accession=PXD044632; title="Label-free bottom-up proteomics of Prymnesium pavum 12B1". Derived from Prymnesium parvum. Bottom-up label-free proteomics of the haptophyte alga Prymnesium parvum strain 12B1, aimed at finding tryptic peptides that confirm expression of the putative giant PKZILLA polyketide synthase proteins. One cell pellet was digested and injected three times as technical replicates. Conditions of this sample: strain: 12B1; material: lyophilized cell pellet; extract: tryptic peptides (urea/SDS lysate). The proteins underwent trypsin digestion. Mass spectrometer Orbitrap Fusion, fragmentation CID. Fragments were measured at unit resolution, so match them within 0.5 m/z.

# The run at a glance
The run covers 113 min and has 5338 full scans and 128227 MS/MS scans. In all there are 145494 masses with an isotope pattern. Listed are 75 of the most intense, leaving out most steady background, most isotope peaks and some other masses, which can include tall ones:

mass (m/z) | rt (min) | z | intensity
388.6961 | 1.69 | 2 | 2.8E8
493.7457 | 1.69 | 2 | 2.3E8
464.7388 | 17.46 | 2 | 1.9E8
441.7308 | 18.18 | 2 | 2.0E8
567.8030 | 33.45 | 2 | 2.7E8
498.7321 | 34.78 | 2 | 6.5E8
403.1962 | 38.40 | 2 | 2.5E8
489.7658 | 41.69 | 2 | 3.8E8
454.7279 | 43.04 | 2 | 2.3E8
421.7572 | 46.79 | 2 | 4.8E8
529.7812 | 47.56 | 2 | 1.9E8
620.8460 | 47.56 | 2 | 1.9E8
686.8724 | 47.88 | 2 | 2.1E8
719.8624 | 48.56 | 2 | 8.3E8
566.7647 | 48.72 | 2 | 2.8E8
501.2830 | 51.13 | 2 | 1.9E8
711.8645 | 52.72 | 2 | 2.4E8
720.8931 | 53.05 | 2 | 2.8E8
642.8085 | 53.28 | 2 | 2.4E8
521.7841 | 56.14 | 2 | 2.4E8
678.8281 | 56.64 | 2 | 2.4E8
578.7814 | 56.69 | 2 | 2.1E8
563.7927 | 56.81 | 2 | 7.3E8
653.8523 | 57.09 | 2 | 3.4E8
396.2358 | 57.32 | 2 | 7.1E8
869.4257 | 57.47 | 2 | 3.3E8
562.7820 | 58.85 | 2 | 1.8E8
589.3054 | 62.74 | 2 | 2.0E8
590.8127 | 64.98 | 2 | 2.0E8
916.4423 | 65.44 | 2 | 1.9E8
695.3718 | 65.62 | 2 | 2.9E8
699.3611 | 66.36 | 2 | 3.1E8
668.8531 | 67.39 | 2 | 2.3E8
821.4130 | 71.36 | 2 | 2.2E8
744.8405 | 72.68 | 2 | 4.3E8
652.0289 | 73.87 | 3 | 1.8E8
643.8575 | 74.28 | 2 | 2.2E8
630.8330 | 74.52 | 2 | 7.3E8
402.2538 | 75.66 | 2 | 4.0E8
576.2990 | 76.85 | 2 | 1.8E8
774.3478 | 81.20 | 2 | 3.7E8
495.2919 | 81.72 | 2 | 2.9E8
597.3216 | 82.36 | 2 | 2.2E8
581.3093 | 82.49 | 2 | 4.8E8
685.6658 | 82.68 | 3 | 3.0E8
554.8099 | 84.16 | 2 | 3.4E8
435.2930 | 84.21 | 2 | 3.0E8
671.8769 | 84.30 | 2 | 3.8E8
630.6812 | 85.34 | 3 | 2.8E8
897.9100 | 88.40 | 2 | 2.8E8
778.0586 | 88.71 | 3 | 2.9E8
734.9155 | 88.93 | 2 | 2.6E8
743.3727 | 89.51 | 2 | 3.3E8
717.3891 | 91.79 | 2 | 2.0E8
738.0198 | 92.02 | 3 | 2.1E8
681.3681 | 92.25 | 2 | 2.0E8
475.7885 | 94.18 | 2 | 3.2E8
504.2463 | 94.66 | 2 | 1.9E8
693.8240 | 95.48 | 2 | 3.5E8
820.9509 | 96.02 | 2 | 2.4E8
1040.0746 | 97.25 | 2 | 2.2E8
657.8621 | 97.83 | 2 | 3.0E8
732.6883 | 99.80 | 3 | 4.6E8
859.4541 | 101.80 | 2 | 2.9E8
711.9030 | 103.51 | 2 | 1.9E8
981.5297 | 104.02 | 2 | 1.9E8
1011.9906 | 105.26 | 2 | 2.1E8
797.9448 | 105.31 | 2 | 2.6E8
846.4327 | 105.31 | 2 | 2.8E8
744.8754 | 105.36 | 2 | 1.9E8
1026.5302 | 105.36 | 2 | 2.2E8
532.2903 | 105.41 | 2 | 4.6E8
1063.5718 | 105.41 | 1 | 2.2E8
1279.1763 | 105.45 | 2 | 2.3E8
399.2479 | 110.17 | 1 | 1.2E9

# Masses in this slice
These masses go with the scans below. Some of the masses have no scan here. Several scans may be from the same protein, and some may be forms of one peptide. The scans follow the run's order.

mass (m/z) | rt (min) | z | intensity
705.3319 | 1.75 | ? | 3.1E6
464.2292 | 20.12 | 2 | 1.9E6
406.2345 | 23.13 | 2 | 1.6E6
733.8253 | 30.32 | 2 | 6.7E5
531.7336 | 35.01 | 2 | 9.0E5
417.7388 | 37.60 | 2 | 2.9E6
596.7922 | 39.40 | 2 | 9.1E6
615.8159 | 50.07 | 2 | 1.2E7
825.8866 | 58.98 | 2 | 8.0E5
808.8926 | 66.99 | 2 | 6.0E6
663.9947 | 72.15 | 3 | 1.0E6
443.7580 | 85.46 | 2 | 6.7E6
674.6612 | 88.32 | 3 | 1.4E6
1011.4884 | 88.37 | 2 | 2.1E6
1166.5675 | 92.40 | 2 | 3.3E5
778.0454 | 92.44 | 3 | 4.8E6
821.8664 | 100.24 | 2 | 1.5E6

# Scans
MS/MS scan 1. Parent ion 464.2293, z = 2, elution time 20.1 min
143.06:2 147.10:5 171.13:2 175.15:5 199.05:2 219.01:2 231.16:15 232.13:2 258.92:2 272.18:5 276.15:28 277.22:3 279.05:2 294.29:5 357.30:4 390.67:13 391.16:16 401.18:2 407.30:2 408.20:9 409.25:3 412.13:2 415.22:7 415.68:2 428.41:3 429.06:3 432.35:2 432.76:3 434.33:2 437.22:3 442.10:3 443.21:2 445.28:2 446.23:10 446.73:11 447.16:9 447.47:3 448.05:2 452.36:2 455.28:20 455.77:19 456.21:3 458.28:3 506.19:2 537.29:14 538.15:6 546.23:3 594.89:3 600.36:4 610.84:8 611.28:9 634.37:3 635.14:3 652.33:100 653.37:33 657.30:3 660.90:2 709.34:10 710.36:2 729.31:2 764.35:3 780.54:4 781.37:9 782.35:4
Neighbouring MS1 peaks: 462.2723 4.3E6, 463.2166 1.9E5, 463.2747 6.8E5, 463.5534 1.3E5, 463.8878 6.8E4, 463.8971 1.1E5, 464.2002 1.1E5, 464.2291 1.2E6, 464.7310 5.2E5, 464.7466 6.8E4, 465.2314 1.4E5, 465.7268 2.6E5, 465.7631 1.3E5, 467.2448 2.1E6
Assignments: 147.10 is y1, 294.29 is y2, 408.20 is y3, 537.29 is y4, 652.33 is y5, 780.54 is y6, 390.67 is y6^2+, 276.15 is b2, 391.16 is b3, 781.37 is b6, 764.35 is b6-NH3, 455.28 is precursor-H2O^2+, 409.25 is y3 isotope, 538.15 is y4 isotope, 653.37 is y5 isotope, 782.35 is b6 isotope
Proposed peptide: FKDENFK
How sure: 0.99

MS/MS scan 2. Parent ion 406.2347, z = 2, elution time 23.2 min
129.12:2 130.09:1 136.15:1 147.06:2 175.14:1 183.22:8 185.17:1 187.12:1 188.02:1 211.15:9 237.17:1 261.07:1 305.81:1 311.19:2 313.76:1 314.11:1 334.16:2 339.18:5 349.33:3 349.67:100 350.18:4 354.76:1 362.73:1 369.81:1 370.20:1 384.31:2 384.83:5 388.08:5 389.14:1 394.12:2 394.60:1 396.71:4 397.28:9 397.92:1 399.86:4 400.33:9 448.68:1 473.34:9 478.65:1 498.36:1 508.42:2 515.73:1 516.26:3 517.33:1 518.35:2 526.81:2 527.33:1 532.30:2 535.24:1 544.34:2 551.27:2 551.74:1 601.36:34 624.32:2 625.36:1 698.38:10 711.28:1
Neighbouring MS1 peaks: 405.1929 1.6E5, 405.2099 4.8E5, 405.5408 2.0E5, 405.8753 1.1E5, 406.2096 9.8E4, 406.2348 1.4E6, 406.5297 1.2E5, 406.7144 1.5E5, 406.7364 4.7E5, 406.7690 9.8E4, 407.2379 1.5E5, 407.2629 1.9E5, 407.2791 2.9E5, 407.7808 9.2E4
Assignments: 147.06 is y1, 473.34 is y5, 601.36 is y7, 698.38 is y8, 349.67 is y8^2+, 211.15 is b2, 339.18 is b4, 183.22 is a2, 311.19 is a4, 397.28 is precursor-H2O^2+
Proposed peptide: LPGAPAGTK
How sure: 0.99

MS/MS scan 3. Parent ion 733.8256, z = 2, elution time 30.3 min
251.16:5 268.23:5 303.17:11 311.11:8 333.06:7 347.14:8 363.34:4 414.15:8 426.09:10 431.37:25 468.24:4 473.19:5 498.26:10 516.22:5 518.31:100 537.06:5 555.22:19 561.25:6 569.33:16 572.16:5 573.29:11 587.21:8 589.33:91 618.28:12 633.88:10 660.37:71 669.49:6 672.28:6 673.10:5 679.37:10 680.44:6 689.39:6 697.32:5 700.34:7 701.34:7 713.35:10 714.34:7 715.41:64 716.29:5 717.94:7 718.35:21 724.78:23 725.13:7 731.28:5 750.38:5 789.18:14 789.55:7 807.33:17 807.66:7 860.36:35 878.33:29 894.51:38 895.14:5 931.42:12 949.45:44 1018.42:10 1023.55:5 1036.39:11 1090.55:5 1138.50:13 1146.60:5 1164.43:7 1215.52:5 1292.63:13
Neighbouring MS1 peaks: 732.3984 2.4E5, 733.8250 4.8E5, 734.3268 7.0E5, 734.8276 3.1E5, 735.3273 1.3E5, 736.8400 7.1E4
Assignments: 303.17 is y2, 431.37 is y3, 518.31 is y4, 589.33 is y5, 660.37 is y6, 894.51 is y8, 1023.55 is y9, 1138.50 is y10, 633.88 is y11^2+, 669.49 is y12^2+, 573.29 is b5, 807.33 is b7, 878.33 is b8, 949.45 is b9, 1036.39 is b10, 1164.43 is b11, 1292.63 is b12, 414.15 is y3-NH3, 713.35 is y7-H2O, 311.11 is b3-H2O, 426.09 is b4-H2O, 555.22 is b5-H2O, 718.35 is b6-H2O, 860.36 is b8-H2O, 931.42 is b9-H2O, 1018.42 is b10-H2O, 1146.60 is b11-H2O, 724.78 is precursor-H2O^2+
Proposed peptide: EAQDEYAAASQQR
How sure: 0.99

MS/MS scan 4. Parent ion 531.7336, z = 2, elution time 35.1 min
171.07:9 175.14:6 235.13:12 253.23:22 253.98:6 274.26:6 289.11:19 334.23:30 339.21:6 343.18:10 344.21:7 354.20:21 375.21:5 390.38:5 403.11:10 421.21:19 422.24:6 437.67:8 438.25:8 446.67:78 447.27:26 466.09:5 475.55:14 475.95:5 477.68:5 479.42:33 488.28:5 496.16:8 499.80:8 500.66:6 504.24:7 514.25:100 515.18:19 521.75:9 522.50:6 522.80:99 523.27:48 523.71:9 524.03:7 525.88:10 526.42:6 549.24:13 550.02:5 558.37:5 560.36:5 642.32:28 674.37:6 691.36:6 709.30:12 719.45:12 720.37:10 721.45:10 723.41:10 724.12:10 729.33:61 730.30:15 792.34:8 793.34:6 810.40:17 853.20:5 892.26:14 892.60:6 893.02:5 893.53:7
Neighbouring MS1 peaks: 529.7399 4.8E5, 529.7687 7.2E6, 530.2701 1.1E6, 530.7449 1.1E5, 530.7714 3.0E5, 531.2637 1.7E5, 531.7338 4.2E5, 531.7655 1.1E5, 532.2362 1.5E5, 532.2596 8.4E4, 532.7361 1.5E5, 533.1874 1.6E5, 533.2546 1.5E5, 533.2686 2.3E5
Assignments: 253.23 is y2, 354.20 is y3, 514.25 is y4, 642.32 is y5, 729.33 is y6, 892.26 is y7, 446.67 is y7^2+, 171.07 is b2, 334.23 is b3, 421.21 is b4, 549.24 is b5, 709.30 is b6, 810.40 is b7, 235.13 is y2-H2O, 691.36 is b6-H2O, 792.34 is b7-H2O, 522.80 is precursor-H2O^2+, 422.24 is b4 isotope, 515.18 is y4 isotope, 730.30 is y6 isotope
Proposed peptide: GLYSQC[Carbamidomethyl]TPH
How sure: 0.99

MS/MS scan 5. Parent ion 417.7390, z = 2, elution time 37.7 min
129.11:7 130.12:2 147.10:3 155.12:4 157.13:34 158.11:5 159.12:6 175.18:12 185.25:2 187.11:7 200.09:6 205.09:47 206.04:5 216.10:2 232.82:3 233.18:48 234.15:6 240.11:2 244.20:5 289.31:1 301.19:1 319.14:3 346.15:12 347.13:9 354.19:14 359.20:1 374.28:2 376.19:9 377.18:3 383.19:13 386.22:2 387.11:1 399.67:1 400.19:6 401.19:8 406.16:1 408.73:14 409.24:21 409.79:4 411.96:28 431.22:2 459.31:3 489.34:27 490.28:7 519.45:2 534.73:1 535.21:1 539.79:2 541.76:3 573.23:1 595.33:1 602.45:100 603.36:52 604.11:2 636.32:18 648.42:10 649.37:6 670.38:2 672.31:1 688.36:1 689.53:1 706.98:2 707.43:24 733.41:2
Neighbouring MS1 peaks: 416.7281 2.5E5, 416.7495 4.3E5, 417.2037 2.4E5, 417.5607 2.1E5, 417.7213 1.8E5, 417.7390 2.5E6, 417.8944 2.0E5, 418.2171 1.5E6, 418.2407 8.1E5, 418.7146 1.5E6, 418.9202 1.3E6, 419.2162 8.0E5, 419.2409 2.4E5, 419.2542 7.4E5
Assignments: 147.10 is y1, 376.19 is y3, 489.34 is y4, 602.45 is y5, 233.18 is b2, 346.15 is b3, 459.31 is b4, 129.11 is y1-H2O, 205.09 is a2, 408.73 is precursor-H2O^2+, 377.18 is y3 isotope, 490.28 is y4 isotope, 603.36 is y5 isotope
Proposed peptide: TMLLTQK
How sure: 0.99

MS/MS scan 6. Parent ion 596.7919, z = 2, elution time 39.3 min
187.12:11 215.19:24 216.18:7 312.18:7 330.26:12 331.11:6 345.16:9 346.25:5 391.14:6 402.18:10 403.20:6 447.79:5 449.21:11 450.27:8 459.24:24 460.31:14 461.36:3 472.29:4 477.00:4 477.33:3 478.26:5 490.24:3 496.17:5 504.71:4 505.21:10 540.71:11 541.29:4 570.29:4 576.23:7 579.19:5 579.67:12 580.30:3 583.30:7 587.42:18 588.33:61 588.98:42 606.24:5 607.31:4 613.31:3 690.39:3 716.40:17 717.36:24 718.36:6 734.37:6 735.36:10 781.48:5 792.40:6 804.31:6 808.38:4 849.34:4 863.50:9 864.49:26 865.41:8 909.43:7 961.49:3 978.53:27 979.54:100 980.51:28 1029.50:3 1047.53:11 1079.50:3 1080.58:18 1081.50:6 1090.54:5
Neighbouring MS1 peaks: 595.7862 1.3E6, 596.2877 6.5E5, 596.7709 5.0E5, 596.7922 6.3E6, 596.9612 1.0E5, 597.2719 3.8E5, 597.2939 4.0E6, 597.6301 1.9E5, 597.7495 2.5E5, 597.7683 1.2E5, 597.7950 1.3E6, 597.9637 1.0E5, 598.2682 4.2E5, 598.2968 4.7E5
Assignments: 345.16 is y3, 402.18 is y4, 587.42 is y6, 716.40 is y7, 863.50 is y8, 978.53 is y9, 1079.50 is y10, 215.19 is b2, 330.26 is b3, 477.33 is b4, 606.24 is b5, 734.37 is b6, 570.29 is y6-NH3, 961.49 is y9-NH3, 312.18 is b3-H2O, 717.36 is b6-NH3, 1029.50 is b10-NH3, 187.12 is a2, 449.21 is a4, 459.24 is b4-H2O or y5, 718.36 is b6-NH3 isotope
Proposed peptide: ITDFEQGGPTK
How sure: 0.99

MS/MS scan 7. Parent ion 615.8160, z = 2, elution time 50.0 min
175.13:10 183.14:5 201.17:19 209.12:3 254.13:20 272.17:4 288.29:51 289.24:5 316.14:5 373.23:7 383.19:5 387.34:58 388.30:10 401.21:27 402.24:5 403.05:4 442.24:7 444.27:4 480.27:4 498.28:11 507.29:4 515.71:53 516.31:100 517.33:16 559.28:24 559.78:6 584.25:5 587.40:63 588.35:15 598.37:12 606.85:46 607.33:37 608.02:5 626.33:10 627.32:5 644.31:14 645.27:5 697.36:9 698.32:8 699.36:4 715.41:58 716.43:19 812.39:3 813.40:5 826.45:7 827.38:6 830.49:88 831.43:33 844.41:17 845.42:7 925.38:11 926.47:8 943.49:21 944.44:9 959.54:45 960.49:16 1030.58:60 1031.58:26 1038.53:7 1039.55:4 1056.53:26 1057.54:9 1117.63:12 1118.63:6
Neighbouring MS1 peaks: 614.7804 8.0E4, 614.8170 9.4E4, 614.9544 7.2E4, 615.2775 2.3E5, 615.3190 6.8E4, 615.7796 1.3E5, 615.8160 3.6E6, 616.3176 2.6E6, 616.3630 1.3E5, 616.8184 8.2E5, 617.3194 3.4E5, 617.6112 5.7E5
Assignments: 175.13 is y1, 288.29 is y2, 387.34 is y3, 587.40 is y5, 830.49 is y7, 959.54 is y8, 480.27 is y8^2+, 1030.58 is y9, 515.71 is y9^2+, 1117.63 is y10, 559.28 is y10^2+, 201.17 is b2, 272.17 is b3, 401.21 is b4, 644.31 is b6, 844.41 is b8, 943.49 is b9, 1056.53 is b10, 812.39 is y7-H2O, 813.40 is y7-NH3, 183.14 is b2-H2O, 254.13 is b3-H2O, 383.19 is b4-H2O, 498.28 is b5-H2O, 626.33 is b6-H2O, 697.36 is b7-H2O, 826.45 is b8-H2O, 925.38 is b9-H2O, 1038.53 is b10-H2O, 373.23 is a4, 516.31 is b5 or y4, 715.41 is y6 or b7, 606.85 is precursor-H2O^2+, 388.30 is y3 isotope, 402.24 is b4 isotope, 588.35 is y5 isotope, 645.27 is b6 isotope, 831.43 is y7 isotope, 845.42 is b8 isotope, 944.44 is b9 isotope, 960.49 is y8 isotope, 1031.58 is y9 isotope, 1057.54 is b10 isotope, 1118.63 is y10 isotope
Proposed peptide: LSAEDQAEVIR
How sure: 0.99

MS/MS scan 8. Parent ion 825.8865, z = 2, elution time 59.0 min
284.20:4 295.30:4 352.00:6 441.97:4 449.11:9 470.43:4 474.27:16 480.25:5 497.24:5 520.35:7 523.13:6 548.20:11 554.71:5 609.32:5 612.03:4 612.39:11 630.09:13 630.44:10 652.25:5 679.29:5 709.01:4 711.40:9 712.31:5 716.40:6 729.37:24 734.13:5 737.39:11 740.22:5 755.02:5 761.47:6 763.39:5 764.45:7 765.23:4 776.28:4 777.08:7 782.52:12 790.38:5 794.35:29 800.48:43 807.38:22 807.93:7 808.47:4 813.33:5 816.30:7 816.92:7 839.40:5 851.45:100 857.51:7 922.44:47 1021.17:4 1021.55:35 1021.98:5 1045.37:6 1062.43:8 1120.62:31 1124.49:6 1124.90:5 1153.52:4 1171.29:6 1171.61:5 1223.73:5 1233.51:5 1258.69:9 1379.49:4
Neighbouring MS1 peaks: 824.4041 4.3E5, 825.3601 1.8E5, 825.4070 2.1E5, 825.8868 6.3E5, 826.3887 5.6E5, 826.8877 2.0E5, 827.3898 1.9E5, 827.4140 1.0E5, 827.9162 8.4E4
Assignments: 480.25 is y4, 609.32 is y5, 737.39 is y6, 794.35 is y7, 851.45 is y8, 922.44 is y9, 1021.55 is y10, 1120.62 is y11, 630.44 is b7, 729.37 is b8, 800.48 is b9, 857.51 is b10, 1171.61 is b13, 1258.69 is b14, 612.39 is b7-H2O, 711.40 is b8-H2O, 839.40 is b10-H2O, 1153.52 is b13-H2O, 782.52 is y16^2+ or b9-H2O, 816.92 is precursor-H2O^2+, 712.31 is b8-H2O isotope
Proposed peptide: SGDASLVVAGGQESMSR
How sure: 0.99

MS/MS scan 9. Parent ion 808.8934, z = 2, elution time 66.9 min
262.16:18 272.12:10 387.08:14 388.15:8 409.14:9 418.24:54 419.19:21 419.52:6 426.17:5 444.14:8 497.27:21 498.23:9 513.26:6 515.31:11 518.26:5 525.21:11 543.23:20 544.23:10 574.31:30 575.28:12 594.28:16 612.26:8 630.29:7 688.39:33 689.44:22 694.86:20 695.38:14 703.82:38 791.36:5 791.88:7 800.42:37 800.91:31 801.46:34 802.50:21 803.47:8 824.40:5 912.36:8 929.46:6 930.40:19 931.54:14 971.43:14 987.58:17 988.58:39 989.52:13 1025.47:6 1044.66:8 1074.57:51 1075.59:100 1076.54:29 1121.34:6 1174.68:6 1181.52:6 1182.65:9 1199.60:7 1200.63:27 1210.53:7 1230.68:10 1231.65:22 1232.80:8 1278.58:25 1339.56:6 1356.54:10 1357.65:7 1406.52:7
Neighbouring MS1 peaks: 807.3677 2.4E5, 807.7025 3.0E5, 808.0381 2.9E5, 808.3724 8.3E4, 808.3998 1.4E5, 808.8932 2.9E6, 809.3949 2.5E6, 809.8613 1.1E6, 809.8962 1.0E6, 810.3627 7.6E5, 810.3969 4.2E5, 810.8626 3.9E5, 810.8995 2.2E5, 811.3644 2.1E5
Assignments: 262.16 is y2, 418.24 is y4, 574.31 is y6, 688.39 is y7, 801.46 is y8, 930.40 is y9, 987.58 is y10, 1074.57 is y11, 1230.68 is y13, 272.12 is b3, 387.08 is b4, 444.14 is b5, 543.23 is b6, 630.29 is b7, 929.46 is b10, 1199.60 is b13, 426.17 is b5-H2O, 525.21 is b6-H2O, 612.26 is b7-H2O, 1025.47 is b11-H2O, 1181.52 is b13-H2O, 515.31 is a6, 419.19 is y4 isotope, 575.28 is y6 isotope, 802.50 is y8 isotope, 931.54 is y9 isotope
Proposed peptide: VGDDGVSGELNGVGVSR
How sure: 0.99

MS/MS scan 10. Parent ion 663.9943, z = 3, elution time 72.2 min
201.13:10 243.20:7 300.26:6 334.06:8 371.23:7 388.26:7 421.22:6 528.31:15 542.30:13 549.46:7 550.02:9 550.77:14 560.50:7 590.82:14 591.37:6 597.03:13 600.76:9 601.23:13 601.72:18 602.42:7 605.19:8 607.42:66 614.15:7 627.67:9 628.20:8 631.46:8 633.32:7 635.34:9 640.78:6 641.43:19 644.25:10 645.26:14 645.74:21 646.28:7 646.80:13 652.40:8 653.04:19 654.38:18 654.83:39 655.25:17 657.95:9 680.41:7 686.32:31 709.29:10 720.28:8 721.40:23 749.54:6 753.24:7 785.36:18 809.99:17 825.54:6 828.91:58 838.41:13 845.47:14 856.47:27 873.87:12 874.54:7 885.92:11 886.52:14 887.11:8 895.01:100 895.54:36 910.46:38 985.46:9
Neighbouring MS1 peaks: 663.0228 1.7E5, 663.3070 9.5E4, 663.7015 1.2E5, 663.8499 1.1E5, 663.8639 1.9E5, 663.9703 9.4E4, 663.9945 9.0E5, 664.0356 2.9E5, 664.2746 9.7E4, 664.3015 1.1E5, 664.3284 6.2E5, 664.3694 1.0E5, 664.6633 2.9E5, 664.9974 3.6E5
Against scan 4, this peptide measures about 927.51 Da heavier. The peaks in common include scan 4's b3, b4, b5 and b6. Shifted by that mass, divided by the ion's charge: scan 4's y7^2+ to 910.46 (y16^2+ here).
Assignments: 633.32 is y6, 720.28 is y7, 542.30 is y10^2+, 590.82 is y11^2+, 641.43 is y12^2+, 721.40 is y13^2+, 785.36 is y14^2+, 828.91 is y15^2+, 910.46 is y16^2+, 607.42 is y16^3+, 645.26 is y17^3+, 334.06 is b3, 421.22 is b4, 549.46 is b5, 709.29 is b6, 528.31 is y5-H2O
Proposed peptide: GLYSQC[Carbamidomethyl]TPHLLSSNSGLR
How sure: 0.99

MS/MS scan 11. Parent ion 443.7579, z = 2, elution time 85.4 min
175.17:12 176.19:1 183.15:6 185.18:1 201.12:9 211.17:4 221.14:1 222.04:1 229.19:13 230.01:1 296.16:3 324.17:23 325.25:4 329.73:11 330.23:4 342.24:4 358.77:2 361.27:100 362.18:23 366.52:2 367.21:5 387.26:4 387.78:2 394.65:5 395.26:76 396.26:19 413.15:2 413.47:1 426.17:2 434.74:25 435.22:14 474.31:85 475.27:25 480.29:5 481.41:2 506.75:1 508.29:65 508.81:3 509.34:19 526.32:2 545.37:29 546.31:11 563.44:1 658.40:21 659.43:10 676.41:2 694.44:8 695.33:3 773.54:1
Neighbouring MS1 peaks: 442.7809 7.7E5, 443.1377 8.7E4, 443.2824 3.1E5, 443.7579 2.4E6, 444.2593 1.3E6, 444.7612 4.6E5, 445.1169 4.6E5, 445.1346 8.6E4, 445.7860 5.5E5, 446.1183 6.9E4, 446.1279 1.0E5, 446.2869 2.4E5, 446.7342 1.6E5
Assignments: 175.17 is y1, 361.27 is y2, 474.31 is y3, 545.37 is y4, 658.40 is y5, 329.73 is y5^2+, 229.19 is b2, 342.24 is b3, 413.15 is b4, 211.17 is b2-H2O, 324.17 is b3-H2O, 395.26 is b4-H2O, 508.29 is b5-H2O, 694.44 is b6-H2O, 201.12 is a2, 434.74 is precursor-H2O^2+, 362.18 is y2 isotope, 396.26 is b4-H2O isotope, 475.27 is y3 isotope, 546.31 is y4 isotope, 659.43 is y5 isotope, 695.33 is b6-H2O isotope
Proposed peptide: EVLALWR
How sure: 0.99

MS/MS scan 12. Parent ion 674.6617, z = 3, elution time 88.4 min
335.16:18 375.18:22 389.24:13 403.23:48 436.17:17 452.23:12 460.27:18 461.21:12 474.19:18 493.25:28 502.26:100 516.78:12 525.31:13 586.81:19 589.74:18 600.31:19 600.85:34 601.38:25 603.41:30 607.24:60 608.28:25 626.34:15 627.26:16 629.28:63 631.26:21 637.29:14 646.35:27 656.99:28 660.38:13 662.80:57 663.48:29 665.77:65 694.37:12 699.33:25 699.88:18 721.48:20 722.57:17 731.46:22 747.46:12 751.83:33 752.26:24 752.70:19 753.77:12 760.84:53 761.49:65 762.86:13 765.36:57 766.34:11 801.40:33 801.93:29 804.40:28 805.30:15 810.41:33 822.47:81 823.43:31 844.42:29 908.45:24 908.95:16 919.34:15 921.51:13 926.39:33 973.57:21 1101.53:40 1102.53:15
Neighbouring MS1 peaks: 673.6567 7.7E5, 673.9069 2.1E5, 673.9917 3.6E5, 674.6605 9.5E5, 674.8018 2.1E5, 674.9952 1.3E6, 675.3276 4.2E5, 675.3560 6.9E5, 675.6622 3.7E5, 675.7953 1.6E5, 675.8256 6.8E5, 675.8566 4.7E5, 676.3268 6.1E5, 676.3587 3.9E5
Assignments: 335.16 is y3, 436.17 is y4, 493.25 is y5, 607.24 is y6, 765.36 is y8, 822.47 is y9, 921.51 is y10, 525.31 is y11^2+, 589.74 is y12^2+, 646.35 is y13^2+, 760.84 is y15^2+, 810.41 is y16^2+, 403.23 is b4, 502.26 is b5, 603.41 is b6, 731.46 is b7, 1101.53 is b10, 600.85 is b11^2+, 629.28 is b12^2+, 660.38 is y7-H2O, 804.40 is y9-H2O, 699.33 is b14-H2O^2+, 375.18 is a4, 474.19 is a5, 844.42 is b8 or b17^2+, 608.28 is y6 isotope, 766.34 is y8 isotope, 805.30 is y9-H2O isotope, 823.43 is y9 isotope, 1102.53 is b10 isotope
Proposed peptide: GMDVVTQIEQVGSANGTTSK
How sure: 0.99

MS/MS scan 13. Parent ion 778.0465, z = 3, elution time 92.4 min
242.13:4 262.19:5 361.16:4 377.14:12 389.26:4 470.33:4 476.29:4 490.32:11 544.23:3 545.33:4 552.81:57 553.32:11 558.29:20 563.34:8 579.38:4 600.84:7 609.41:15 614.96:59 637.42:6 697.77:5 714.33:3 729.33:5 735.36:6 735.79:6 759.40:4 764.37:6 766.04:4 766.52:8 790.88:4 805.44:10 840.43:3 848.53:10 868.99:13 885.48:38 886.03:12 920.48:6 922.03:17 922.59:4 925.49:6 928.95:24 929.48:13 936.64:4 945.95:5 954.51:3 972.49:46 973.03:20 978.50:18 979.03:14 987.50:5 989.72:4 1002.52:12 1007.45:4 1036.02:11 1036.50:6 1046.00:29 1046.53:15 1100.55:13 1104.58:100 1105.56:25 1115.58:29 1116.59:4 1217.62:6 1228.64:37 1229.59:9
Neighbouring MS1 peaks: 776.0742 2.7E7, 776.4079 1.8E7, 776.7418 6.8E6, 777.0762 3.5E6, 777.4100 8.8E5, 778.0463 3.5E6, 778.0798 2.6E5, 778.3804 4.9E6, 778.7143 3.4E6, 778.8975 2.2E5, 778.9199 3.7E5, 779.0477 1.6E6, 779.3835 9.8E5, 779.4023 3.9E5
Assignments: 262.19 is y2, 377.14 is y3, 490.32 is y4, 637.42 is y5, 805.44 is y7, 920.48 is y8, 1007.45 is y9, 1104.58 is y10, 552.81 is y10^2+, 1217.62 is y11, 609.41 is y11^2+, 470.33 is b4, 1002.52 is b9, 1115.58 is b10, 558.29 is b10^2+, 1228.64 is b11, 614.96 is b11^2+, 764.37 is b14^2+, 848.53 is b16^2+, 922.03 is b17^2+, 978.50 is b18^2+, 1036.02 is b19^2+, 1100.55 is b20^2+, 1105.56 is y10 isotope, 1116.59 is b10 isotope, 1229.59 is b11 isotope
Proposed peptide: KVEIADC[Carbamidomethyl]GEILPSDPAFLDKD
How sure: 0.99

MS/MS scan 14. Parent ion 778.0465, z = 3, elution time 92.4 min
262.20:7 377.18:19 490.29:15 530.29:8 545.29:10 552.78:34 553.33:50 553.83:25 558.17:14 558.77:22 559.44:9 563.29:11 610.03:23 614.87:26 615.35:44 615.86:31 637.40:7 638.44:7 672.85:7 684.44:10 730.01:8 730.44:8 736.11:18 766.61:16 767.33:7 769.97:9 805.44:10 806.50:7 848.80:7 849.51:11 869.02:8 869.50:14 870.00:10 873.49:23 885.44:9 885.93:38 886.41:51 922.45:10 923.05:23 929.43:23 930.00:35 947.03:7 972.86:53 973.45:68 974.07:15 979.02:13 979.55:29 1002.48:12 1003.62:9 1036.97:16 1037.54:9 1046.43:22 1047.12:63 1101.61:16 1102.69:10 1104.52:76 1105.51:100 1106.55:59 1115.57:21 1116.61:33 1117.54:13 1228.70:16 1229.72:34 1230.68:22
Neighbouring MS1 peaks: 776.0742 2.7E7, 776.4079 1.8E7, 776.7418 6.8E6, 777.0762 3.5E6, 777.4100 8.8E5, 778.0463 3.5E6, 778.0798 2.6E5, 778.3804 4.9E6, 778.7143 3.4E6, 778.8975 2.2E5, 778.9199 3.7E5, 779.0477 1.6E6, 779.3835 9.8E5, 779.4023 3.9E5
Same precursor as scan 13 and at about the same time. Shared peaks include that scan's b17^2+, y2, y3, y4, y5, y7, y10 and y10^2+.
Assignments: 262.20 is y2, 377.18 is y3, 490.29 is y4, 637.40 is y5, 805.44 is y7, 1104.52 is y10, 552.78 is y10^2+, 730.44 is y13^2+, 873.49 is b8, 1002.48 is b9, 1115.57 is b10, 558.77 is b10^2+, 1228.70 is b11, 614.87 is b11^2+, 848.80 is b16^2+, 922.45 is b17^2+, 923.05 is y17-H2O^2+, 638.44 is b6-H2O, 1003.62 is b9 isotope
Proposed peptide: KVEIADC[Carbamidomethyl]GEILPSDPAFLDKD
How sure: 0.99

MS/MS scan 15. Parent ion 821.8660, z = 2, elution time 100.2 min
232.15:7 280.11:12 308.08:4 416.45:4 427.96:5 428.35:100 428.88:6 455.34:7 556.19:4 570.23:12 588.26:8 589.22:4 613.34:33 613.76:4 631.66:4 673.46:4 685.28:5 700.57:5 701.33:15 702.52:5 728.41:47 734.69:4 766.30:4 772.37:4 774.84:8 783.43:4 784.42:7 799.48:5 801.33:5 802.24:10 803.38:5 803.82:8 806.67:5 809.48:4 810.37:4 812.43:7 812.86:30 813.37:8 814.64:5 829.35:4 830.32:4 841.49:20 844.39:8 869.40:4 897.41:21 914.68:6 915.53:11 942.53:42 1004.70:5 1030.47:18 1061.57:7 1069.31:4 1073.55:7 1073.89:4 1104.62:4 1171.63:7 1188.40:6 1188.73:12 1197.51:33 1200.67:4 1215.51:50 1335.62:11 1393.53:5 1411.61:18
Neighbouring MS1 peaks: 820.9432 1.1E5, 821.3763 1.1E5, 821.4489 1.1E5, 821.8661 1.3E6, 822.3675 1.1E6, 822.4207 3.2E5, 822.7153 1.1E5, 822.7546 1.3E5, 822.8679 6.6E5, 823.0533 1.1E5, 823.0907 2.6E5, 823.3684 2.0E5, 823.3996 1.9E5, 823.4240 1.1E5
Assignments: 232.15 is y2, 428.35 is y4, 613.34 is y6, 728.41 is y7, 841.49 is y8, 942.53 is y9, 1073.55 is y10, 1188.73 is y11, 1335.62 is y12, 308.08 is b2, 455.34 is b3, 570.23 is b4, 701.33 is b5, 802.24 is b6, 915.53 is b7, 1030.47 is b8, 1215.51 is b10, 1411.61 is b12, 1171.63 is y11-NH3, 784.42 is b6-H2O, 897.41 is b7-H2O, 1197.51 is b10-H2O, 1393.53 is b12-H2O, 280.11 is a2, 812.86 is precursor-H2O^2+, 702.52 is b5 isotope, 803.38 is b6 isotope
Proposed peptide: C[Carbamidomethyl]FFDMTIDGQPVGR
How sure: 0.99

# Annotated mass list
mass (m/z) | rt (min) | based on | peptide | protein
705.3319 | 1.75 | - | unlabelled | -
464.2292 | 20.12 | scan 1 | FKDENFK | Peptidyl-prolyl cis-trans isomerase (A0AB34JLF8)
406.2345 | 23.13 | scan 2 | LPGAPAGTK | Acyl-CoA dehydrogenase (A0AB34JW50)
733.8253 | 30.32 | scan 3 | EAQDEYAAASQQR | Acetyl-CoA C-acetyltransferase (A0AB34IS07)
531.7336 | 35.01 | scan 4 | GLYSQC[Carbamidomethyl]TPH | Acyl-CoA dehydrogenase (A0AB34JW50)
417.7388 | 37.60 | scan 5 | TMLLTQK | Acyl-CoA dehydrogenase (A0AB34JW50)
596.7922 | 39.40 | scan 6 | ITDFEQGGPTK | Peptidyl-prolyl cis-trans isomerase (A0AB34JLF8)
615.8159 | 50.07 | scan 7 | LSAEDQAEVIR | Glucosylceramidase (A0AB34J2U4)
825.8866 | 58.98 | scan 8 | SGDASLVVAGGQESMSR | Acetyl-CoA C-acetyltransferase (A0AB34IS07)
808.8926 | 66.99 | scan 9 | VGDDGVSGELNGVGVSR | Acyl-CoA dehydrogenase (A0AB34JW50)
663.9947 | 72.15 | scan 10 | GLYSQC[Carbamidomethyl]TPHLLSSNSGLR | Acyl-CoA dehydrogenase (A0AB34JW50)
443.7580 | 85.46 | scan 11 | EVLALWR | Peptidyl-prolyl cis-trans isomerase (A0AB34JLF8)
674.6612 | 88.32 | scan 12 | GMDVVTQIEQVGSANGTTSK | Peptidyl-prolyl cis-trans isomerase (A0AB34JLF8)
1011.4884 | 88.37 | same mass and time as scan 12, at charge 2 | GMDVVTQIEQVGSANGTTSK | Peptidyl-prolyl cis-trans isomerase (A0AB34JLF8)
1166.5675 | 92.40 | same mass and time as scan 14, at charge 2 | KVEIADC[Carbamidomethyl]GEILPSDPAFLDKD | Peptidyl-prolyl cis-trans isomerase (A0AB34JLF8)
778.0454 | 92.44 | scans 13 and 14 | KVEIADC[Carbamidomethyl]GEILPSDPAFLDKD | Peptidyl-prolyl cis-trans isomerase (A0AB34JLF8)
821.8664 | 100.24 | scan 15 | C[Carbamidomethyl]FFDMTIDGQPVGR | Peptidyl-prolyl cis-trans isomerase (A0AB34JLF8)

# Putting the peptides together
- Scans 1, 6, 11, 12, 13, 14 and 15: 6 peptides of Peptidyl-prolyl cis-trans isomerase (AB1Y20_021409, A0AB34JLF8). These scans cover residues 14-20, 35-45, 81-94, 158-164 and 210-250 of its 250 residues.
- Scans 2, 4, 5, 9 and 10: 5 peptides of Acyl-CoA dehydrogenase (AB1Y20_015224, A0AB34JW50). These scans cover residues 240-248, 260-276, 371-377 and 496-513 of its 633 residues.
- Scans 3 and 8: 2 peptides of Acetyl-CoA C-acetyltransferase (AB1Y20_007830, A0AB34IS07). These scans cover residues 108-124 and 177-189 of its 397 residues.